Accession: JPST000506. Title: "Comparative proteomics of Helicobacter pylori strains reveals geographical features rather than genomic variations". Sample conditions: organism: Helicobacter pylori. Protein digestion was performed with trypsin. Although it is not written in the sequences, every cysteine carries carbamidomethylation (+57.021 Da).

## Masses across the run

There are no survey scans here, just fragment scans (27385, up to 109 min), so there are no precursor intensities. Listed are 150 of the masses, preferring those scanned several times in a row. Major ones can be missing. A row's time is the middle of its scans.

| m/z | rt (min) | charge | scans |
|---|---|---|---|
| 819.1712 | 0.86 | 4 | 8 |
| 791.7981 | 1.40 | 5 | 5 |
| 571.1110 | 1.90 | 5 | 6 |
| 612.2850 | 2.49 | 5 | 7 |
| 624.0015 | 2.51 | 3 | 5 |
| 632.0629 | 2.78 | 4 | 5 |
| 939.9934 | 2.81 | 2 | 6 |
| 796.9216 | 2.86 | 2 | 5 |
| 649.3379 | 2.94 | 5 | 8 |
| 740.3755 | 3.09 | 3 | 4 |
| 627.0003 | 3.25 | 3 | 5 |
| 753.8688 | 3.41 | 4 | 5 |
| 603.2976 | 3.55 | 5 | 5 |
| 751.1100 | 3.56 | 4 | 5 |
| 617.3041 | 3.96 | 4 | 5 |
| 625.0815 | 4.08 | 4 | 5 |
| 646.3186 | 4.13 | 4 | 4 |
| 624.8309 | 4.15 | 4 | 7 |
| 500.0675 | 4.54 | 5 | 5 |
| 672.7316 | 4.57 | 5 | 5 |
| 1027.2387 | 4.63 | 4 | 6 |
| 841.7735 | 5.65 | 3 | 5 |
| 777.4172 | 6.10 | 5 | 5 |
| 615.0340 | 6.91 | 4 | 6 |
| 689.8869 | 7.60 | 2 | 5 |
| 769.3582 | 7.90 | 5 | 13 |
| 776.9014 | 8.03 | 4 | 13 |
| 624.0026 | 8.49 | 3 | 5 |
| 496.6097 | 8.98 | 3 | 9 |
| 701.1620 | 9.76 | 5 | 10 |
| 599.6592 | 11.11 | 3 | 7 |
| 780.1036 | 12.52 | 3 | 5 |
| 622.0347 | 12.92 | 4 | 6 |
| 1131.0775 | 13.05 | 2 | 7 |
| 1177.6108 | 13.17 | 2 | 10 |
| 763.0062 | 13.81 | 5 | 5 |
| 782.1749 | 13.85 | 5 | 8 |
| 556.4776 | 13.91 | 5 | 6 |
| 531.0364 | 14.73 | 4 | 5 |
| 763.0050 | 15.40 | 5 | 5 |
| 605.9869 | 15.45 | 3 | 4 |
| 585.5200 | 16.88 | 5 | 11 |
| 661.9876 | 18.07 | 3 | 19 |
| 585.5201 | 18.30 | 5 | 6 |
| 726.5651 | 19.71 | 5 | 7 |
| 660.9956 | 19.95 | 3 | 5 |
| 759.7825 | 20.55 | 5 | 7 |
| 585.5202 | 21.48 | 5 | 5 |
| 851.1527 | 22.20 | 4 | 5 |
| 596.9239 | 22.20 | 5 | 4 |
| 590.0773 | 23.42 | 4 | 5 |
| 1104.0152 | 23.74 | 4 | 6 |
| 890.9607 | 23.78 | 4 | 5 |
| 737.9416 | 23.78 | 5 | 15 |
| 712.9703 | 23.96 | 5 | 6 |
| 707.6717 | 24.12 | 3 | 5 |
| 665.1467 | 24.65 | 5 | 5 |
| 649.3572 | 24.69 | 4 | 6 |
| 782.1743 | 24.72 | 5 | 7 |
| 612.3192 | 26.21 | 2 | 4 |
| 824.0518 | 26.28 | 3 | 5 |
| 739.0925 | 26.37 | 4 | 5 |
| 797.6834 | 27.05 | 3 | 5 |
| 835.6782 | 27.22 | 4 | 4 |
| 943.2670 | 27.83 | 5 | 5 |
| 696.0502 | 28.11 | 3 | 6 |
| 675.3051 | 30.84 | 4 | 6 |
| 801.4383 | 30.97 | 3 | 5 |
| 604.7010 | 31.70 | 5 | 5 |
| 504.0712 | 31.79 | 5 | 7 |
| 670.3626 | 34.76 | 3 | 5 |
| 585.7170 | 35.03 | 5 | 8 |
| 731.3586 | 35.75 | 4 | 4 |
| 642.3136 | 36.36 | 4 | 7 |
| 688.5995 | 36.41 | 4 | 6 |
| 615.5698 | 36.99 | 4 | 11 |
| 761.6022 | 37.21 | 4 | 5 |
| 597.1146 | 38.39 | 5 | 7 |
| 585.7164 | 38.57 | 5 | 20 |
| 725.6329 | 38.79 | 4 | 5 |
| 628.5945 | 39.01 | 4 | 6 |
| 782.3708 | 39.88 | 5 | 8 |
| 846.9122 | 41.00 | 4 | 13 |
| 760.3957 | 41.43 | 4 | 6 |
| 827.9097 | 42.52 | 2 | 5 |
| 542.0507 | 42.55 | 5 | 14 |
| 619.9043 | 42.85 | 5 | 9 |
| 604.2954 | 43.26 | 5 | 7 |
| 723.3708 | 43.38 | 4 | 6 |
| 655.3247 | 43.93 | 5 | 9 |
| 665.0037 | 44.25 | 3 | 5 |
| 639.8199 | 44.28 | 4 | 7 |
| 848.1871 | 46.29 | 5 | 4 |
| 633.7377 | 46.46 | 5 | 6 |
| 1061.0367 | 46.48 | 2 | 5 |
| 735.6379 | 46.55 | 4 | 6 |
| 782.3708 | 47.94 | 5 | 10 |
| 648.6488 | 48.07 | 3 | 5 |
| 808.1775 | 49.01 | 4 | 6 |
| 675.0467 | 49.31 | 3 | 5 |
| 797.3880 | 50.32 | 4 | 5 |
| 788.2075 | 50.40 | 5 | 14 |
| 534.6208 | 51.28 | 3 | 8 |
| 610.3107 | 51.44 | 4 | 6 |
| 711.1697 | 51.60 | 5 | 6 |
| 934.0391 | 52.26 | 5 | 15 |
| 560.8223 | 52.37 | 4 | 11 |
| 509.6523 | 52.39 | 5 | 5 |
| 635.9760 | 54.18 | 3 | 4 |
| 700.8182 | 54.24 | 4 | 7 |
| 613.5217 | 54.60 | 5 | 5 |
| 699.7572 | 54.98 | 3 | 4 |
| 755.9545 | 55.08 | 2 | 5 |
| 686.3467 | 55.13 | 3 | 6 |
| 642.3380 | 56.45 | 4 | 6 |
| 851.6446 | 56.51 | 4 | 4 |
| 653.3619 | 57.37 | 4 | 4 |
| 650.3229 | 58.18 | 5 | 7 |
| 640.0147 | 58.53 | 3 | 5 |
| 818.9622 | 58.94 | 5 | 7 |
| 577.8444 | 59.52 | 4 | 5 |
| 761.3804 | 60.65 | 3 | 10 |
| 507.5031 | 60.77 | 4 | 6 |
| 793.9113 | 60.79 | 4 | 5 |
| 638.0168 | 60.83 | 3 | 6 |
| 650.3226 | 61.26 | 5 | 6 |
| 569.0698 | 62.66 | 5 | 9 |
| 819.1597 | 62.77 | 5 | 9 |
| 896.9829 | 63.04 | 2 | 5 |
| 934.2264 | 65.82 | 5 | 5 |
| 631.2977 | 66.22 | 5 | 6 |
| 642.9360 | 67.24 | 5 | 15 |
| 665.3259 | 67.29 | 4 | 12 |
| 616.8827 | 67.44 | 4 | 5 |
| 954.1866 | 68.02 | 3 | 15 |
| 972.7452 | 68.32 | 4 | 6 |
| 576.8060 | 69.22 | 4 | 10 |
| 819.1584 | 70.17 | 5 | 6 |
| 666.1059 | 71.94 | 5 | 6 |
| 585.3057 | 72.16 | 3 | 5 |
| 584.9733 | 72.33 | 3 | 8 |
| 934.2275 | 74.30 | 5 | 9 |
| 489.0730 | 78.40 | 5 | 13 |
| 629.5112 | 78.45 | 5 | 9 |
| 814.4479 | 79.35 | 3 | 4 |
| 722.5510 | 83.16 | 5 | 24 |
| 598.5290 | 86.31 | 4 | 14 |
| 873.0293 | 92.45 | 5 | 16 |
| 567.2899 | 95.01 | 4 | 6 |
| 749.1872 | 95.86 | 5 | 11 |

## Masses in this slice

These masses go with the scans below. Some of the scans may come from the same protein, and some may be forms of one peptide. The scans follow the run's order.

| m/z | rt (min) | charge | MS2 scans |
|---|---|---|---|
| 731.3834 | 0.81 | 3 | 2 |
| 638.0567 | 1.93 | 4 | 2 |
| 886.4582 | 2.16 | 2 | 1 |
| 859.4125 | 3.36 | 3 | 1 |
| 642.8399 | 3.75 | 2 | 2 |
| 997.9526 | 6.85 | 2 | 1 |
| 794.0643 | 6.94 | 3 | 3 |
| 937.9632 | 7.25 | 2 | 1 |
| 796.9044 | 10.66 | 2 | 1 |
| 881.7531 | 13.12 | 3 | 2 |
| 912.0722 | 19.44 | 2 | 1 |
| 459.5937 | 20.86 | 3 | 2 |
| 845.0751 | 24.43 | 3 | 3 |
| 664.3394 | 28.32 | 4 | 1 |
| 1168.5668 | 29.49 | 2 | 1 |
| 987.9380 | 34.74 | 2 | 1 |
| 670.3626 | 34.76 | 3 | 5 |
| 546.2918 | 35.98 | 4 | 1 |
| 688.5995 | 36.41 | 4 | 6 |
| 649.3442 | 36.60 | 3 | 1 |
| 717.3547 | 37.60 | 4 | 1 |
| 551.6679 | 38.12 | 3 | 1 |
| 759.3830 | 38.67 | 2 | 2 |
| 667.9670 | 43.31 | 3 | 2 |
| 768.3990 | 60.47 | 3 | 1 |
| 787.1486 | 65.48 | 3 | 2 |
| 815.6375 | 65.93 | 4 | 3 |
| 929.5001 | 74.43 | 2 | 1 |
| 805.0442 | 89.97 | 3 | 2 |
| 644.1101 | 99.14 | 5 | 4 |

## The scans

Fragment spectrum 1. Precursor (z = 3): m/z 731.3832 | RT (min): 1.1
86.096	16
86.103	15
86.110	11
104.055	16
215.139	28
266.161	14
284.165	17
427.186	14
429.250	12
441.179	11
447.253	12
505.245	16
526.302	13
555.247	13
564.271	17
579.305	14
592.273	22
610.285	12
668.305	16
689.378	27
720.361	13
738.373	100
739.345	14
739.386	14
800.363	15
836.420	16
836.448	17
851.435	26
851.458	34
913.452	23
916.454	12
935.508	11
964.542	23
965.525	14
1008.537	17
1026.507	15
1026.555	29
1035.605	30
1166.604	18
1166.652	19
Identified fragments:
738.373,y6
851.458,y7
1026.555,b9
215.139,a2
964.542,y8
913.452,b8
592.273,internal PDELH
1166.604,y10
284.165,y2
1008.537,b9-H2O
86.096,imm(L/I)
104.055,imm(M)
800.363,b7
266.161,y2-H2O
526.302,y4
720.361,y6-H2O
429.250,internal LIMA
Candidates:
1. ELVQQSDLIMALLPDELHK, probability 0.90
Source protein: a variant or close relative of Ketol-acid reductoisomerase (NADP(+)) (ilvC, O25097)

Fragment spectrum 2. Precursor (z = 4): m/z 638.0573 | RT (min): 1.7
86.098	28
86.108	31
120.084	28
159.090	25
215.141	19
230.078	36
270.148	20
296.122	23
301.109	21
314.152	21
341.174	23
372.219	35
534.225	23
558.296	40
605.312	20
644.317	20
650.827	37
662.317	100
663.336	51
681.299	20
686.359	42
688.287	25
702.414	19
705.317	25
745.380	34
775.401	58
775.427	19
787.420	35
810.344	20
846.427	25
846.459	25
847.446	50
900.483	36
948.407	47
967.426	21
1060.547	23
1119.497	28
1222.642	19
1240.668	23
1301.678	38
Identified fragments:
686.359,y5
558.296,y4
900.483,y7
372.219,y3
787.420,y6
86.098,imm(L/I)
159.090,imm(W)
534.225,b4
1240.668,y11
681.299,b5
810.344,b6
1222.642,y11-H2O
Candidates:
1. SLWM[Oxidation]FEEQIEPATALTQWPQK, probability 0.90
Source protein: 4Fe-4S binding protein (porD, G5EAS0)

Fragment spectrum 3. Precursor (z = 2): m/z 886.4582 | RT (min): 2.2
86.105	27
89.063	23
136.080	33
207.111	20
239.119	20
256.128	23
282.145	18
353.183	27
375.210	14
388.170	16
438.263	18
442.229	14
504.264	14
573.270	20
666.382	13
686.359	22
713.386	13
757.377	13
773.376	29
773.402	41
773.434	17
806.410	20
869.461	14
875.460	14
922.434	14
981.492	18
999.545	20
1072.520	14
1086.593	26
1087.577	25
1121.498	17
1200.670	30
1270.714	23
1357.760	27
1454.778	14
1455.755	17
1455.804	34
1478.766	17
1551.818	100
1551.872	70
Identified fragments:
1551.872,y14
773.402,y6
773.376,b8
1357.760,y12
353.183,internal PPSA
1086.593,y9
256.128,internal PSA
1270.714,y11
686.359,b7
999.545,b10
573.270,b6
282.145,internal PPS
869.461,y7-NH3
1454.778,y13
Candidates:
1. GYPPSALSLLPQLMER, probability 0.90
Source protein: Flagellum-specific ATP synthase (fliI, Q9ZJJ3)

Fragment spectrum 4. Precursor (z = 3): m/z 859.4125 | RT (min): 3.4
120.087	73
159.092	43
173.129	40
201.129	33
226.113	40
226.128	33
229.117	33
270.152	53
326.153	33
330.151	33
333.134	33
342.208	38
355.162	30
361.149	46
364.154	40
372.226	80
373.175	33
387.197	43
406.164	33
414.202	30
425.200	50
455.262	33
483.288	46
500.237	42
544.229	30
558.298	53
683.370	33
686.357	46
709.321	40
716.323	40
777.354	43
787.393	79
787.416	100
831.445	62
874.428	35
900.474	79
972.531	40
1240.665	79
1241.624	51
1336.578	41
Identified fragments: none
Candidates: no reliable match

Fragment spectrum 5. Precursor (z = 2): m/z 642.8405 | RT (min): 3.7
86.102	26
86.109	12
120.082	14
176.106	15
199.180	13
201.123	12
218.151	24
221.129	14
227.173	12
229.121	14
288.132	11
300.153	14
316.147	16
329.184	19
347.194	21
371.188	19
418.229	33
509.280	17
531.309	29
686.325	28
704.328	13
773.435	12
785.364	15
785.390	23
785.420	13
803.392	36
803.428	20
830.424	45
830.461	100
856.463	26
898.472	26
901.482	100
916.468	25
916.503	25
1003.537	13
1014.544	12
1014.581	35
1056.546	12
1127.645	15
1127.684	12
Identified fragments:
856.463,y8
509.280,y5
316.147,b3
229.121,b2
120.082,imm(F)
201.123,a2
Candidates:
1. LDSLFSLFSAGK, probability 0.80
2. IDSLFSLFSAGK, probability 0.10
The sequence fits with Ile and with Leu.
Source protein: a variant or close relative of Glycine--tRNA ligase beta subunit (glyS, Q9ZKM9)

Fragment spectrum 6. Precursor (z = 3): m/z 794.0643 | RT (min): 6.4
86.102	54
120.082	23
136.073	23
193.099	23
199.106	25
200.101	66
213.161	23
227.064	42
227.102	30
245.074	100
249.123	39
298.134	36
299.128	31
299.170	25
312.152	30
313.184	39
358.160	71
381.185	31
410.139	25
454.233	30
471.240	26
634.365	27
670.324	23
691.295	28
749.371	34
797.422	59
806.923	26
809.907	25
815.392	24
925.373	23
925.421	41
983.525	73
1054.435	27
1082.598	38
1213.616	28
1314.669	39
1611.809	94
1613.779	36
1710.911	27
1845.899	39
Identified fragments:
245.074,b2
1611.809,y14
983.525,y8
358.160,b3
200.101,internal AQ
797.422,y6
227.064,b2-H2O
1314.669,y11
313.184,internal IAQ
1082.598,y9
749.371,y13-NH3 2+
227.102,internal PE
1213.616,y10
634.365,y5
1710.911,y15
471.240,b4
299.170,internal AQV
199.106,internal PE-CO
410.139,internal YMD
136.073,imm(Y)
Candidates:
1. EDIIAQVPEATMVSVYMDLKK, probability 0.99
Source protein: RNA polymerase sigma factor RpoD (rpoD, P55993)

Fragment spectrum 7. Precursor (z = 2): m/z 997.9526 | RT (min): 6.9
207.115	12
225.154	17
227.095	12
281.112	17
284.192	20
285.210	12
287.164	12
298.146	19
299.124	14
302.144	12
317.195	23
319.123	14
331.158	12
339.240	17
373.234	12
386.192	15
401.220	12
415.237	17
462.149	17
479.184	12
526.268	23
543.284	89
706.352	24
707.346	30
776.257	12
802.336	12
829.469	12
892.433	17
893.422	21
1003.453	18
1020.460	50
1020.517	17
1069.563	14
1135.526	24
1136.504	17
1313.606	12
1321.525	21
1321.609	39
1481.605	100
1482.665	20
Identified fragments:
1481.605,y11
543.284,y5
1321.609,y10
1135.526,y9
706.352,y6
317.195,y3
526.268,y5-NH3
284.192,b3
1003.453,y8-NH3
415.237,b4
892.433,y7
401.220,internal GLMV
Candidates:
1. LGLMVCWDQWYPEAAR, probability 0.99
Source protein: Carbon-nitrogen hydrolase (HPKE_09240, A0A7G1HN49)

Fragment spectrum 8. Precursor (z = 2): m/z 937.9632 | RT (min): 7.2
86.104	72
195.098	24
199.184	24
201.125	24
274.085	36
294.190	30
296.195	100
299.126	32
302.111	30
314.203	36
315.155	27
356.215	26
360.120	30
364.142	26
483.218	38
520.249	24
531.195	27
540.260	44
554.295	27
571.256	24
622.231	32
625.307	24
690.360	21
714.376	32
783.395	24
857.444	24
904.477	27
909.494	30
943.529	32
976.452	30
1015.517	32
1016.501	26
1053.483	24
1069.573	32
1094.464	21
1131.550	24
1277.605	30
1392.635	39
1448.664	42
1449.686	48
Identified fragments:
296.195,b3-H2O
540.260,y4
1448.664,y13
314.203,b3
1015.517,y9
1277.605,y11
783.395,y6-NH3
201.125,b2
857.444,y7
Candidates:
1. ISLIGNFDGTGFLTEYK, probability 0.90
Source protein: a variant or close relative of Uncharacterized protein (HK440_06495, A0AAE7DVU3)

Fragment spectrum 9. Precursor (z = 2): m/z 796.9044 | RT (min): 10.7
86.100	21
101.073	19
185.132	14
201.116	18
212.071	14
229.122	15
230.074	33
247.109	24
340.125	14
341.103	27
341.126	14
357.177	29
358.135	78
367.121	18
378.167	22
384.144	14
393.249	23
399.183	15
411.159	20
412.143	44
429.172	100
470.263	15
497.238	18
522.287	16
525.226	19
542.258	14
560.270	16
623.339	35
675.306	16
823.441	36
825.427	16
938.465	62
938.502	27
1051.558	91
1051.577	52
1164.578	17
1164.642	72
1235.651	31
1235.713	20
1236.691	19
Identified fragments:
429.172,b4
1051.558,y9
358.135,b3
1164.642,y10
938.465,y8
412.143,b4-NH3
823.441,y7
623.339,y5
230.074,b2
341.103,b3-NH3
393.249,y3
411.159,b4-H2O
525.226,b5-NH3
522.287,y4
340.125,b3-H2O
542.258,b5
212.071,b2-H2O
Candidates:
1. DNQAIIDSLTEFVK, probability 0.99
Source protein: Flagellar hook-associated protein 2 (fliD, P96786)

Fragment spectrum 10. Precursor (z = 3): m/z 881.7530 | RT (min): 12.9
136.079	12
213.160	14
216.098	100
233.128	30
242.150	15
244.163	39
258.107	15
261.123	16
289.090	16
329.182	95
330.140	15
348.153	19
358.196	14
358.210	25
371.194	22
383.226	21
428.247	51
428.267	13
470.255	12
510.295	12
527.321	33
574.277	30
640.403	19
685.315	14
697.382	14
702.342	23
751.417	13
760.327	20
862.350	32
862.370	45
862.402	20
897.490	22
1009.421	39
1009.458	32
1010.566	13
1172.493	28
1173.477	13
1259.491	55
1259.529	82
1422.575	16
Identified fragments:
216.098,b2
329.182,b3
1259.529,y10
428.247,b4
862.370,y7
244.163,y2
527.321,b5
1009.458,y8
233.128,internal PY-CO
574.277,y5
1172.493,y9
358.210,y3
702.342,y6
897.490,b8
371.194,internal LQE
760.327,y12 2+
348.153,internal PYS
640.403,b6
1422.575,y11
261.123,internal PY
258.107,internal QE
242.150,internal LQ
213.160,internal LV
685.315,y6-NH3
510.295,b5-NH3
Candidates:
1. TNLVVLQELNPYSYFCQSENPK, probability 0.99
Source protein: Carbon-nitrogen hydrolase (HPKE_09240, A0A7G1HN49)

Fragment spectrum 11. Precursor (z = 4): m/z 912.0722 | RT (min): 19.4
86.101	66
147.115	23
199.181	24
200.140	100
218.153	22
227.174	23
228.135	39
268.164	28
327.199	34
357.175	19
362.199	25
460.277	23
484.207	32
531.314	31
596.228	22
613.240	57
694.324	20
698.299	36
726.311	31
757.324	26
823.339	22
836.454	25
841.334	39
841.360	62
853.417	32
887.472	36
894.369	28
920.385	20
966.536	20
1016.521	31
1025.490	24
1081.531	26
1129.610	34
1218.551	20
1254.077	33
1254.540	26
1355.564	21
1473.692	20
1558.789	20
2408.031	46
Identified fragments: none
Candidates: no peptide assigned

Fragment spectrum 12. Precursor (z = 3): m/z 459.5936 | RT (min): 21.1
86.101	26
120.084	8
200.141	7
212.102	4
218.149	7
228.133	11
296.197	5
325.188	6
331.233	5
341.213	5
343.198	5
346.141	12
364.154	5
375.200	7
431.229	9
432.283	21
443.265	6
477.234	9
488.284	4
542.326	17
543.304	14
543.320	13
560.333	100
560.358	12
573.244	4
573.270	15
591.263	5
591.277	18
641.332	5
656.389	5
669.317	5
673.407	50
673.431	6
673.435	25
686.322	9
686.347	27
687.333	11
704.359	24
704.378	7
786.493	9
Identified fragments:
560.333,y5
686.347,b6-H2O
704.359,b6
432.283,y4
591.277,b5
542.326,y5-H2O
573.270,b5-H2O
543.320,y5-NH3
346.141,b3-H2O
228.133,internal LN
687.333,b6-NH3
477.234,b4
786.493,y7
200.141,y2-H2O
375.200,internal FLN
218.149,y2
673.431,y6
325.188,internal IQT-H2O
343.198,internal IQT
364.154,b3
656.389,y6-NH3
331.233,y3
488.284,internal FLNI
Candidates:
1. ESFLNIIQTIAK, probability 0.99
Source protein: Agmatine/peptidylarginine deiminase (HG562_00245, A0AAE7P5M7)

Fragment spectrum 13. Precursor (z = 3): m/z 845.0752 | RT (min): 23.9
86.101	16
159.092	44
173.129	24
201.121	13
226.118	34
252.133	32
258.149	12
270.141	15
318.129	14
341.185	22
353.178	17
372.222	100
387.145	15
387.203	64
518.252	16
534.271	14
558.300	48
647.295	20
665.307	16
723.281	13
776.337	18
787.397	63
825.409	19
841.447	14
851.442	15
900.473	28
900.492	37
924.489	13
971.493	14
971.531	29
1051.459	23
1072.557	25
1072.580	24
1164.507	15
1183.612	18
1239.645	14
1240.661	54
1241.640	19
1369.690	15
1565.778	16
Compared with scan 2, the neutral mass is about 16.00 Da lighter. The peaks in common include scan 2's y3, y4, y7 and y11. Moved by the same mass: scan 2's b5 to 665.307.
Identified fragments:
372.222,y3
387.203,b3
787.397,y6
1240.661,y11
558.300,y4
159.092,imm(W)
900.492,y7
226.118,internal PQ
252.133,internal PAT-H2O
971.531,y8
1072.580,y9
173.129,a2
1051.459,b8
647.295,b5-H2O
776.337,b6-H2O
665.307,b5
518.252,b4
270.141,internal PAT
1369.690,y12
201.121,b2
258.149,y2-NH3
Candidates:
1. SLWMFEEQIEPATALTQWPQK, probability 0.99
Source protein: 4Fe-4S binding protein (porD, G5EAS0)

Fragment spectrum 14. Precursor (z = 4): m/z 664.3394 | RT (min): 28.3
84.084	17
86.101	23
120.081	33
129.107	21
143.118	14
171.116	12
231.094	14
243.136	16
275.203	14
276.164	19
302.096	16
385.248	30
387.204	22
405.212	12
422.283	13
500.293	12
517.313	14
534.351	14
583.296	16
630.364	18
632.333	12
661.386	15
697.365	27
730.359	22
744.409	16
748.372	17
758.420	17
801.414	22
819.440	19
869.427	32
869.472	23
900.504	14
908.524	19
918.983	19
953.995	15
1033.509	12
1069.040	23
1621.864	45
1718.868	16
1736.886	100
Identified fragments:
1736.886,y15
1621.864,y14
120.081,imm(F)
1069.040,y19 2+
387.204,b4-H2O
801.414,b8-H2O
908.524,y7
819.440,b8
302.096,internal DGE
1718.868,y15-H2O
953.995,y17 2+
231.094,internal TE
143.118,a2
275.203,y2
422.283,y3
1033.509,b10
500.293,b5-H2O
405.212,b4
Candidates:
1. LGFSITEAVDGEDGLNKLEMLFKK, probability 0.90
Source protein: Chemotaxis protein CheV3 (cheV3, O25154)

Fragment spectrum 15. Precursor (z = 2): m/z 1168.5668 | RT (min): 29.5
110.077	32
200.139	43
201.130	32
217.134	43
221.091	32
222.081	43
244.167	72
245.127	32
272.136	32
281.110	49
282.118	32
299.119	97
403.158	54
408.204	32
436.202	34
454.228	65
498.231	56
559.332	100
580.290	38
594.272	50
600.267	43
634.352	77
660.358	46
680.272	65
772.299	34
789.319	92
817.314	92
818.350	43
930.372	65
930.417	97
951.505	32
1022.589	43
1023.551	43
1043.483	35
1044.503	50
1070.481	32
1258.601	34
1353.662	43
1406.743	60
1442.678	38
Identified fragments:
559.332,y5
930.417,b8
817.314,b7
244.167,y2
680.272,b6
1406.743,y13
403.158,b4
1353.662,b12-H2O
1442.678,b13
1043.483,b9
1258.601,b11
Candidates:
1. [Gln->pyro-Glu]-QYGANYHLLNTIAAYTPFAPK, probability 0.90
Source protein: site-specific DNA-methyltransferase (adenine-specific) (nlaIIIM, A0A377RZ81)

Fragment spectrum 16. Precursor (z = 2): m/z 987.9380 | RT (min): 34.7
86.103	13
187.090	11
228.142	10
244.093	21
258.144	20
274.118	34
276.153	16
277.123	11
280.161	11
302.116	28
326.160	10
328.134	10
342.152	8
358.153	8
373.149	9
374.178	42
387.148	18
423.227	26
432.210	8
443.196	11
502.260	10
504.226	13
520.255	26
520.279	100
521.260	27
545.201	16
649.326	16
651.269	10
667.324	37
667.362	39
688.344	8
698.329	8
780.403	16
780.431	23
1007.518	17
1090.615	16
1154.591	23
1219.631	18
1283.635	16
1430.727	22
Identified fragments:
520.279,y4
274.118,a2
302.116,b2
423.227,y3
780.431,y6
1154.591,y10
1430.727,y12
244.093,internal NE
258.144,y2-H2O
1219.631,y11-CH4SO
649.326,y5-H2O
276.153,y2
1283.635,y11
545.201,b4
502.260,y4-H2O
Candidates:
1. DWNEFEM[Oxidation]GAVLFPFEK, probability 0.99
Source protein: 4Fe-4S binding protein (porD, G5EAS0)

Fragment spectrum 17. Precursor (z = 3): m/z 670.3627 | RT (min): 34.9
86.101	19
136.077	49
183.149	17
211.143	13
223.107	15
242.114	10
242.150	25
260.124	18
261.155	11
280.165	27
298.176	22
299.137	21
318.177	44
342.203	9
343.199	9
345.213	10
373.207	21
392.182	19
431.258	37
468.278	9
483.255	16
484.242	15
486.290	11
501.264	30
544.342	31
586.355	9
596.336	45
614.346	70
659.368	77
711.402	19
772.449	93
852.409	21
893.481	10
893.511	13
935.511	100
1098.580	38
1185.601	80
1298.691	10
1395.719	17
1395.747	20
Identified fragments:
935.511,y8
772.449,y7
1185.601,y10
659.368,y6
614.346,b6
136.077,imm(Y)
596.336,b6-H2O
318.177,y3
1098.580,y9
431.258,y4
544.342,y5
501.264,b5
280.165,internal PLS-H2O
242.150,b2
298.176,internal PLS
373.207,internal TSAI
1395.747,y12
392.182,internal YLD
711.402,b7
260.124,internal TSA
183.149,internal IP-CO
483.255,b5-H2O
484.242,b5-NH3
211.143,internal IP
893.511,b9-H2O
261.155,y2
1298.691,y11
242.114,internal TSA-H2O
343.199,b3
586.355,a6
342.203,internal LDI
Candidates:
1. LQTSAIPLSYYLDILGNK, probability 0.99
Source protein: Hop family outer membrane protein HopF (hopF, A0A7K1NYD2)

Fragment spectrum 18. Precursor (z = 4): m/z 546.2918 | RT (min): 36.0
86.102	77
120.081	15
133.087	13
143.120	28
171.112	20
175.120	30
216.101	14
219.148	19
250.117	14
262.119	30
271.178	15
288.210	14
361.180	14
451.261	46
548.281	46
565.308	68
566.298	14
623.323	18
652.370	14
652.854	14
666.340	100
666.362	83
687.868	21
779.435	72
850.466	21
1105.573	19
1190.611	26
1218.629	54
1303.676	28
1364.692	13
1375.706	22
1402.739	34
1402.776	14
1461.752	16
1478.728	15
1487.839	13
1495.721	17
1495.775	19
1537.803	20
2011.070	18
Identified fragments: none
Candidates: unassigned

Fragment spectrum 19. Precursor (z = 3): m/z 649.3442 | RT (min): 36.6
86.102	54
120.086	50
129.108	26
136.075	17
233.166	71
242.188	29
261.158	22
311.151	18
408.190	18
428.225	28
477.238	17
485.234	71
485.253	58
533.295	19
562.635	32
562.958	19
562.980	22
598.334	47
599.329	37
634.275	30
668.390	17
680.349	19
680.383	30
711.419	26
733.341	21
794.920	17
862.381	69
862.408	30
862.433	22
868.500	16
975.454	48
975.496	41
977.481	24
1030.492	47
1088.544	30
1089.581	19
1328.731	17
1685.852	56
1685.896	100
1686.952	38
Identified fragments:
1685.896,y15
233.166,a2
485.253,y5
598.334,y6
975.496,b8-H2O
562.635,y15 3+
428.225,y4
711.419,y7
261.158,b2
408.190,internal PYF
794.920,y14 2+
136.075,imm(Y)
1328.731,y12
Candidates:
1. FLPPYFEVELLLGGSHK, probability 0.90
Source protein: ATP-dependent DNA helicase RecG (recG, A0A3N5DBW1)

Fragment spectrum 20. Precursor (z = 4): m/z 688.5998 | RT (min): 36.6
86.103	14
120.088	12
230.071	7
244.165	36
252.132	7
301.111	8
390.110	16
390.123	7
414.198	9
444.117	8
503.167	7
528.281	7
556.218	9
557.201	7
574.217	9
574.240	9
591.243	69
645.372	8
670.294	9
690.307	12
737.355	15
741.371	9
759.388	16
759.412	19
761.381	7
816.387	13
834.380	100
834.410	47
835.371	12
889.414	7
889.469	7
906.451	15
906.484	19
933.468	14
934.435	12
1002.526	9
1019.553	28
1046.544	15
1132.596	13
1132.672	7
Identified fragments:
834.410,y7
244.165,y2
1019.553,b9
906.484,b8
759.412,b7
390.110,internal CND
737.355,y6
1046.544,y9
933.468,y8
816.387,y7-H2O
1002.526,b9-NH3
645.372,b6
889.469,b8-NH3
528.281,b5-H2O
1132.672,b10
Candidates:
1. LPATYVNFLLCNDALIVPTYNDPK, probability 0.90
Source protein: Agmatine/peptidylarginine deiminase (HG562_00245, A0AAE7P5M7)

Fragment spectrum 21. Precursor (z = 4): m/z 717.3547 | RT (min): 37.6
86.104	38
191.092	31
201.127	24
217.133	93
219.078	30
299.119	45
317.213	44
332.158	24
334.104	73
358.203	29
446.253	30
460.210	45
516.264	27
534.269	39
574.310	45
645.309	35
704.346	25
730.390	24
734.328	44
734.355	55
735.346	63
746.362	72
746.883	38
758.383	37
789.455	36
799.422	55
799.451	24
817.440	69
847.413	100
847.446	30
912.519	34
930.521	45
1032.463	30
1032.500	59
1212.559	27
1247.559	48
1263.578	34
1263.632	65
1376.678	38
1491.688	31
Identified fragments: none
Candidates: no confident match

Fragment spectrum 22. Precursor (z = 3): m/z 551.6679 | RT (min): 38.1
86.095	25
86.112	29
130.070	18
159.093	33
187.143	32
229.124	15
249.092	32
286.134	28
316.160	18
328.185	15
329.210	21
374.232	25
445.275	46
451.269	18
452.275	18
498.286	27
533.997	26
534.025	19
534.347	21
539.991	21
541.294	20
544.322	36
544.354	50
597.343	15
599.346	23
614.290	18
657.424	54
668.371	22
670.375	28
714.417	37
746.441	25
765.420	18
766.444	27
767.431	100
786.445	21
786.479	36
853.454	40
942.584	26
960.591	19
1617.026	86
Identified fragments: none
Candidates: not identified

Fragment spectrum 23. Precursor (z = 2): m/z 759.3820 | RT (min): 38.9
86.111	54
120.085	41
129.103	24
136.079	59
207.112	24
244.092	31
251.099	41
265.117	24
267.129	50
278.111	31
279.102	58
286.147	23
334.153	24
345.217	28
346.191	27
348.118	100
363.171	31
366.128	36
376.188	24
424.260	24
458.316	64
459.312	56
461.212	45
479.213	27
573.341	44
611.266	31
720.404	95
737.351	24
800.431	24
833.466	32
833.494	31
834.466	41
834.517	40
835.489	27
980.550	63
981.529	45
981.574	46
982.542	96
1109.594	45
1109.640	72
Identified fragments:
720.404,y6
458.316,y4
980.550,y8
1109.594,y9
573.341,y5
244.092,b3-H2O
833.494,y7
376.188,internal LFD
Candidates:
1. SSSFQ[Deamidated]FLFDLGLR, probability 0.60
2. SSSFQFLFDLGLR selected as M+1, probability 0.25
A deamidated peptide is hard to tell from a heavier isotope of the unmodified one.
Source protein: Hop family outer membrane protein HopF (hopF, A0A7K1NYD2)

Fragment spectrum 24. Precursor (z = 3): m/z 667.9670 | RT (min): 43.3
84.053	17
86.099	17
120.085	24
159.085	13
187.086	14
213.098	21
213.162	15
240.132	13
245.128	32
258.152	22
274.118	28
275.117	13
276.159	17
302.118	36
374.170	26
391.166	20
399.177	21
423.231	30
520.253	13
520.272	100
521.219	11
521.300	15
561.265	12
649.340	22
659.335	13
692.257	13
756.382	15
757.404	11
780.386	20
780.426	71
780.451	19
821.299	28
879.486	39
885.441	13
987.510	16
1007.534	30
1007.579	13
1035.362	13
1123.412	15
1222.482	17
Identified fragments: none
Candidates: no confident match

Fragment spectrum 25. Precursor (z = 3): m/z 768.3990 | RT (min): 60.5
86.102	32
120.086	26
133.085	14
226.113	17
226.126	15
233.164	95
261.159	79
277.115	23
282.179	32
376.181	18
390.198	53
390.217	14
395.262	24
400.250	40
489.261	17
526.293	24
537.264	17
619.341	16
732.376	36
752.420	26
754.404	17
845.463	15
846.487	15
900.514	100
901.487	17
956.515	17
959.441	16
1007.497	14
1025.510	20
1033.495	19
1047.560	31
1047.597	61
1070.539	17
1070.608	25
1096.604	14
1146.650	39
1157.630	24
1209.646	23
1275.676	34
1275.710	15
Identified fragments:
233.164,a2
261.159,b2
400.250,y4
1070.608,y10
1157.630,y11
1033.495,b8
956.515,y9-NH3
Candidates:
1. FLIEGFYYLSPQIFNAPGVK, probability 0.90
Source protein: Uncharacterized protein (BIZ48_07035, A0A0J8GZC8)

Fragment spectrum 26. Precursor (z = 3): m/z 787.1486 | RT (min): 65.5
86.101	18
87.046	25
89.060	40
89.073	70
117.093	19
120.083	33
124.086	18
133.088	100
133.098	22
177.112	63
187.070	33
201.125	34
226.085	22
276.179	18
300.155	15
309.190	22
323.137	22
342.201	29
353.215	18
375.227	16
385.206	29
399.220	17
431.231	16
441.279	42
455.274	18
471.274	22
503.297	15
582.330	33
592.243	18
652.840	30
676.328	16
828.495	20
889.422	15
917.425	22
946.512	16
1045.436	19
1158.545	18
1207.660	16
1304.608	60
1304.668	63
Identified fragments: none
Candidates: unassigned

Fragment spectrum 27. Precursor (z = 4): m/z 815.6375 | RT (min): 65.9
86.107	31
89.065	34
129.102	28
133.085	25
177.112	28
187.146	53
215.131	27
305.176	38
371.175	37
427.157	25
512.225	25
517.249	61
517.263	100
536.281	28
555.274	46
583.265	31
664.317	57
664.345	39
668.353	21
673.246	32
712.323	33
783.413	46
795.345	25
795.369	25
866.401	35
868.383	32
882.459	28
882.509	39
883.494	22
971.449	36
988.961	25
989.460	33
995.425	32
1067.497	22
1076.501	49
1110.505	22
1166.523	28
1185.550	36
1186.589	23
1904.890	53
Identified fragments:
517.263,y5
664.317,y6
187.146,a2
1076.501,b20 2+
305.176,y3
866.401,y8
989.460,b18-H2O 2+
995.425,y9
583.265,y11 2+
129.102,y1-H2O
795.369,y7
1067.497,b20-H2O 2+
1110.505,y21 2+
Candidates:
1. TLLK[Formyl]PNDVMDGVASM[Oxidation]IHEVGIEAMFPDGTK, probability 0.15
2. TLLKPNDVMDGVAS[Formyl]M[Oxidation]IHEVGIEAMFPDGTK, probability 0.10
3. [Formyl]-TLLKPNDVMDGVASM[Oxidation]IHEVGIEAMFPDGTK, probability 0.05
Same sequence; the site is what is uncertain.
Source protein: a variant or close relative of Urease subunit alpha (ureA, P14916), if the peptide is right

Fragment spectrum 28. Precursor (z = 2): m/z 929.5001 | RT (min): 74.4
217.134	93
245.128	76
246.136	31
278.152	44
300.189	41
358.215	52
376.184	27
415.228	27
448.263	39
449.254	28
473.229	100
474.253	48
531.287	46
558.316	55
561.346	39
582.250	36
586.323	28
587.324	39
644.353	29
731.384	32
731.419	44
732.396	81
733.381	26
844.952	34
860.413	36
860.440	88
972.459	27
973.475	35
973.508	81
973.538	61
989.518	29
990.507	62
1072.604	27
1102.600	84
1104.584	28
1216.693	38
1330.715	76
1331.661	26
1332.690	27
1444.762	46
Identified fragments:
1102.600,y10
732.396,y7
1330.715,y12
358.215,internal LPF
278.152,y2
448.263,y4
561.346,y5
989.518,y9
586.323,internal PFLDL
415.228,b4
Candidates:
1. GLPFLDLIQEGNIGLMK, probability 0.99
Source protein: RNA polymerase sigma factor RpoD (rpoD, P55993)

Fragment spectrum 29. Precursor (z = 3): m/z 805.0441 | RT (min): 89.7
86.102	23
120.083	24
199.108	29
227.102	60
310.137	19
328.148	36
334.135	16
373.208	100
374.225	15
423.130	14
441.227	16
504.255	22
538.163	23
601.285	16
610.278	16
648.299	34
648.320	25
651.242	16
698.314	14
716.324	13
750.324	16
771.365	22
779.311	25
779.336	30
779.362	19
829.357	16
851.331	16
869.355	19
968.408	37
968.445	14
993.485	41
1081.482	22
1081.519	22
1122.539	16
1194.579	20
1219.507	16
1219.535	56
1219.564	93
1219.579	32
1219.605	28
Identified fragments:
373.208,y3
1219.564,y11
227.102,internal PE
993.485,y9
968.408,b8
328.148,internal PET
648.299,y6
779.336,y7
199.108,internal PE-CO
120.083,imm(F)
504.255,y4
1081.519,b9
1194.579,b10
310.137,internal PET-H2O
610.278,y11 2+
601.285,y11-H2O 2+
750.324,b6
423.130,internal CDF
Candidates:
1. VLCDFDAFLLPETLMSGMPEK, probability 0.90
Source protein: Uncharacterized protein (F7218_05970, A0A7K1P129)

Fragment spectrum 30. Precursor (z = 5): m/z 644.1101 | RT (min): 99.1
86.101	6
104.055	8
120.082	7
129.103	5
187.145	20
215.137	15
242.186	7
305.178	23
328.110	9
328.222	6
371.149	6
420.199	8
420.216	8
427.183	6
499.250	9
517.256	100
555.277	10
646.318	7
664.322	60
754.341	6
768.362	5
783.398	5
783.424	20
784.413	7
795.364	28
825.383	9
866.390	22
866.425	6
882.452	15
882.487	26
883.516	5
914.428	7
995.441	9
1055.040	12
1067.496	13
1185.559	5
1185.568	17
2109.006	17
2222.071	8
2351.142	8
Identified fragments:
517.256,y5
664.322,y6
795.364,y7
882.487,b8
305.178,y3
866.390,y8
187.145,a2
783.424,b7
1185.568,b11
2109.006,b20
215.137,b2
995.441,y9
328.110,internal PDD
499.250,y5-H2O
2351.142,b22
104.055,imm(M)
420.199,y4
2222.071,b21
120.082,imm(F)
242.186,internal LK
646.318,y6-H2O
328.222,b3
Candidates:
1. TLLKPDDVMDGVASMIHEVGIEAMFPDGTK, probability 0.90
Source protein: Urease subunit alpha (ureA, P14916)

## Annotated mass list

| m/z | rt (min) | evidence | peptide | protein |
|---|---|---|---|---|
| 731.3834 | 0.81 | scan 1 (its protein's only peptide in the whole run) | ELVQQSDLIMALLPDELHK | a variant or close relative of ilvC (rests on one peptide) |
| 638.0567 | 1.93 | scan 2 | SLWM[Oxidation]FEEQIEPATALTQWPQK | porD |
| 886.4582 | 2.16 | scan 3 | GYPPSALSLLPQLMER | fliI |
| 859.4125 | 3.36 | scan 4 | unknown | - |
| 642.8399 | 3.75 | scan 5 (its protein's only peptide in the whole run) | LDSLFSLFSAGK (I or L uncertain) | a variant or close relative of glyS (rests on one peptide) |
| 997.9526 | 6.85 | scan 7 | LGLMVCWDQWYPEAAR | Carbon-nitrogen hydrolase (A0A7G1HN49) |
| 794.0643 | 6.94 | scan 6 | EDIIAQVPEATMVSVYMDLKK | rpoD |
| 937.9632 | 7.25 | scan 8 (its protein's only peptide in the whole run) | ISLIGNFDGTGFLTEYK | a variant or close relative of Uncharacterized protein (A0AAE7DVU3) (rests on one peptide) |
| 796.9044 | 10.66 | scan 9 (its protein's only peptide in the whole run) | DNQAIIDSLTEFVK | fliD (rests on one peptide) |
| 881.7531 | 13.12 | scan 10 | TNLVVLQELNPYSYFCQSENPK | Carbon-nitrogen hydrolase (A0A7G1HN49) |
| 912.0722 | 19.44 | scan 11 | unknown | - |
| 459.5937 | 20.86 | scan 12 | ESFLNIIQTIAK | Agmatine/peptidylarginine deiminase (A0AAE7P5M7) |
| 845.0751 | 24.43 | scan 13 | SLWMFEEQIEPATALTQWPQK | porD |
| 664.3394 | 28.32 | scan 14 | LGFSITEAVDGEDGLNKLEMLFKK | cheV3 |
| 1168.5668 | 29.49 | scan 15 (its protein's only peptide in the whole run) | [Gln->pyro-Glu]-QYGANYHLLNTIAAYTPFAPK | nlaIIIM (rests on one peptide) |
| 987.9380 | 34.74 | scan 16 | DWNEFEM[Oxidation]GAVLFPFEK | porD |
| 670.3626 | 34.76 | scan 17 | LQTSAIPLSYYLDILGNK | hopF |
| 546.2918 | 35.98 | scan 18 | unknown | - |
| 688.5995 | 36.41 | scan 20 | LPATYVNFLLCNDALIVPTYNDPK | Agmatine/peptidylarginine deiminase (A0AAE7P5M7) |
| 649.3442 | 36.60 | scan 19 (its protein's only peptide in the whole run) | FLPPYFEVELLLGGSHK | recG (rests on one peptide) |
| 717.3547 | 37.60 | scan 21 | unknown | - |
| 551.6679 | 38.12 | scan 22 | unknown | - |
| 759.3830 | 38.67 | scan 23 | SSSFQ[Deamidated]FLFDLGLR (uncertain) | hopF |
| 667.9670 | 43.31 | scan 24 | unknown | - |
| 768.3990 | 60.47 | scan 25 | FLIEGFYYLSPQIFNAPGVK | Uncharacterized protein (A0A0J8GZC8) |
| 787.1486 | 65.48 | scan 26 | unknown | - |
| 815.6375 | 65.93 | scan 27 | TLLK[Formyl]PNDVMDGVASM[Oxidation]IHEVGIEAMFPDGTK (only a guess) | a variant or close relative of ureA, if the peptide is right |
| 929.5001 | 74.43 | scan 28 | GLPFLDLIQEGNIGLMK | rpoD |
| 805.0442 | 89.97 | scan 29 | VLCDFDAFLLPETLMSGMPEK | Uncharacterized protein (A0A7K1P129) |
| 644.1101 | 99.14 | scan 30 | TLLKPDDVMDGVASMIHEVGIEAMFPDGTK | ureA |

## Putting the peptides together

- Scans 2, 13 and 16: 2 peptides of 4Fe-4S binding protein (porD, G5EAS0). These scans cover residues 3-18 and 104-124 of its 130 residues.
- Scans 6 and 28: 2 peptides of RNA polymerase sigma factor RpoD (rpoD, P55993). These scans cover residues 376-396 and 455-471 of its 671 residues.
- Scans 7 and 10: 2 peptides of Carbon-nitrogen hydrolase (HPKE_09240, A0A7G1HN49). These scans cover residues 36-57 and 147-162 of its 293 residues.
- Scans 12 and 20: 2 peptides of Agmatine/peptidylarginine deiminase (HG562_00245, A0AAE7P5M7). These scans cover residues 34-45 and 268-291 of its 330 residues.
- Scans 17 and 23: 2 peptides of Hop family outer membrane protein HopF (hopF, A0A7K1NYD2). These scans cover residues 65-82 and 414-426 of its 480 residues.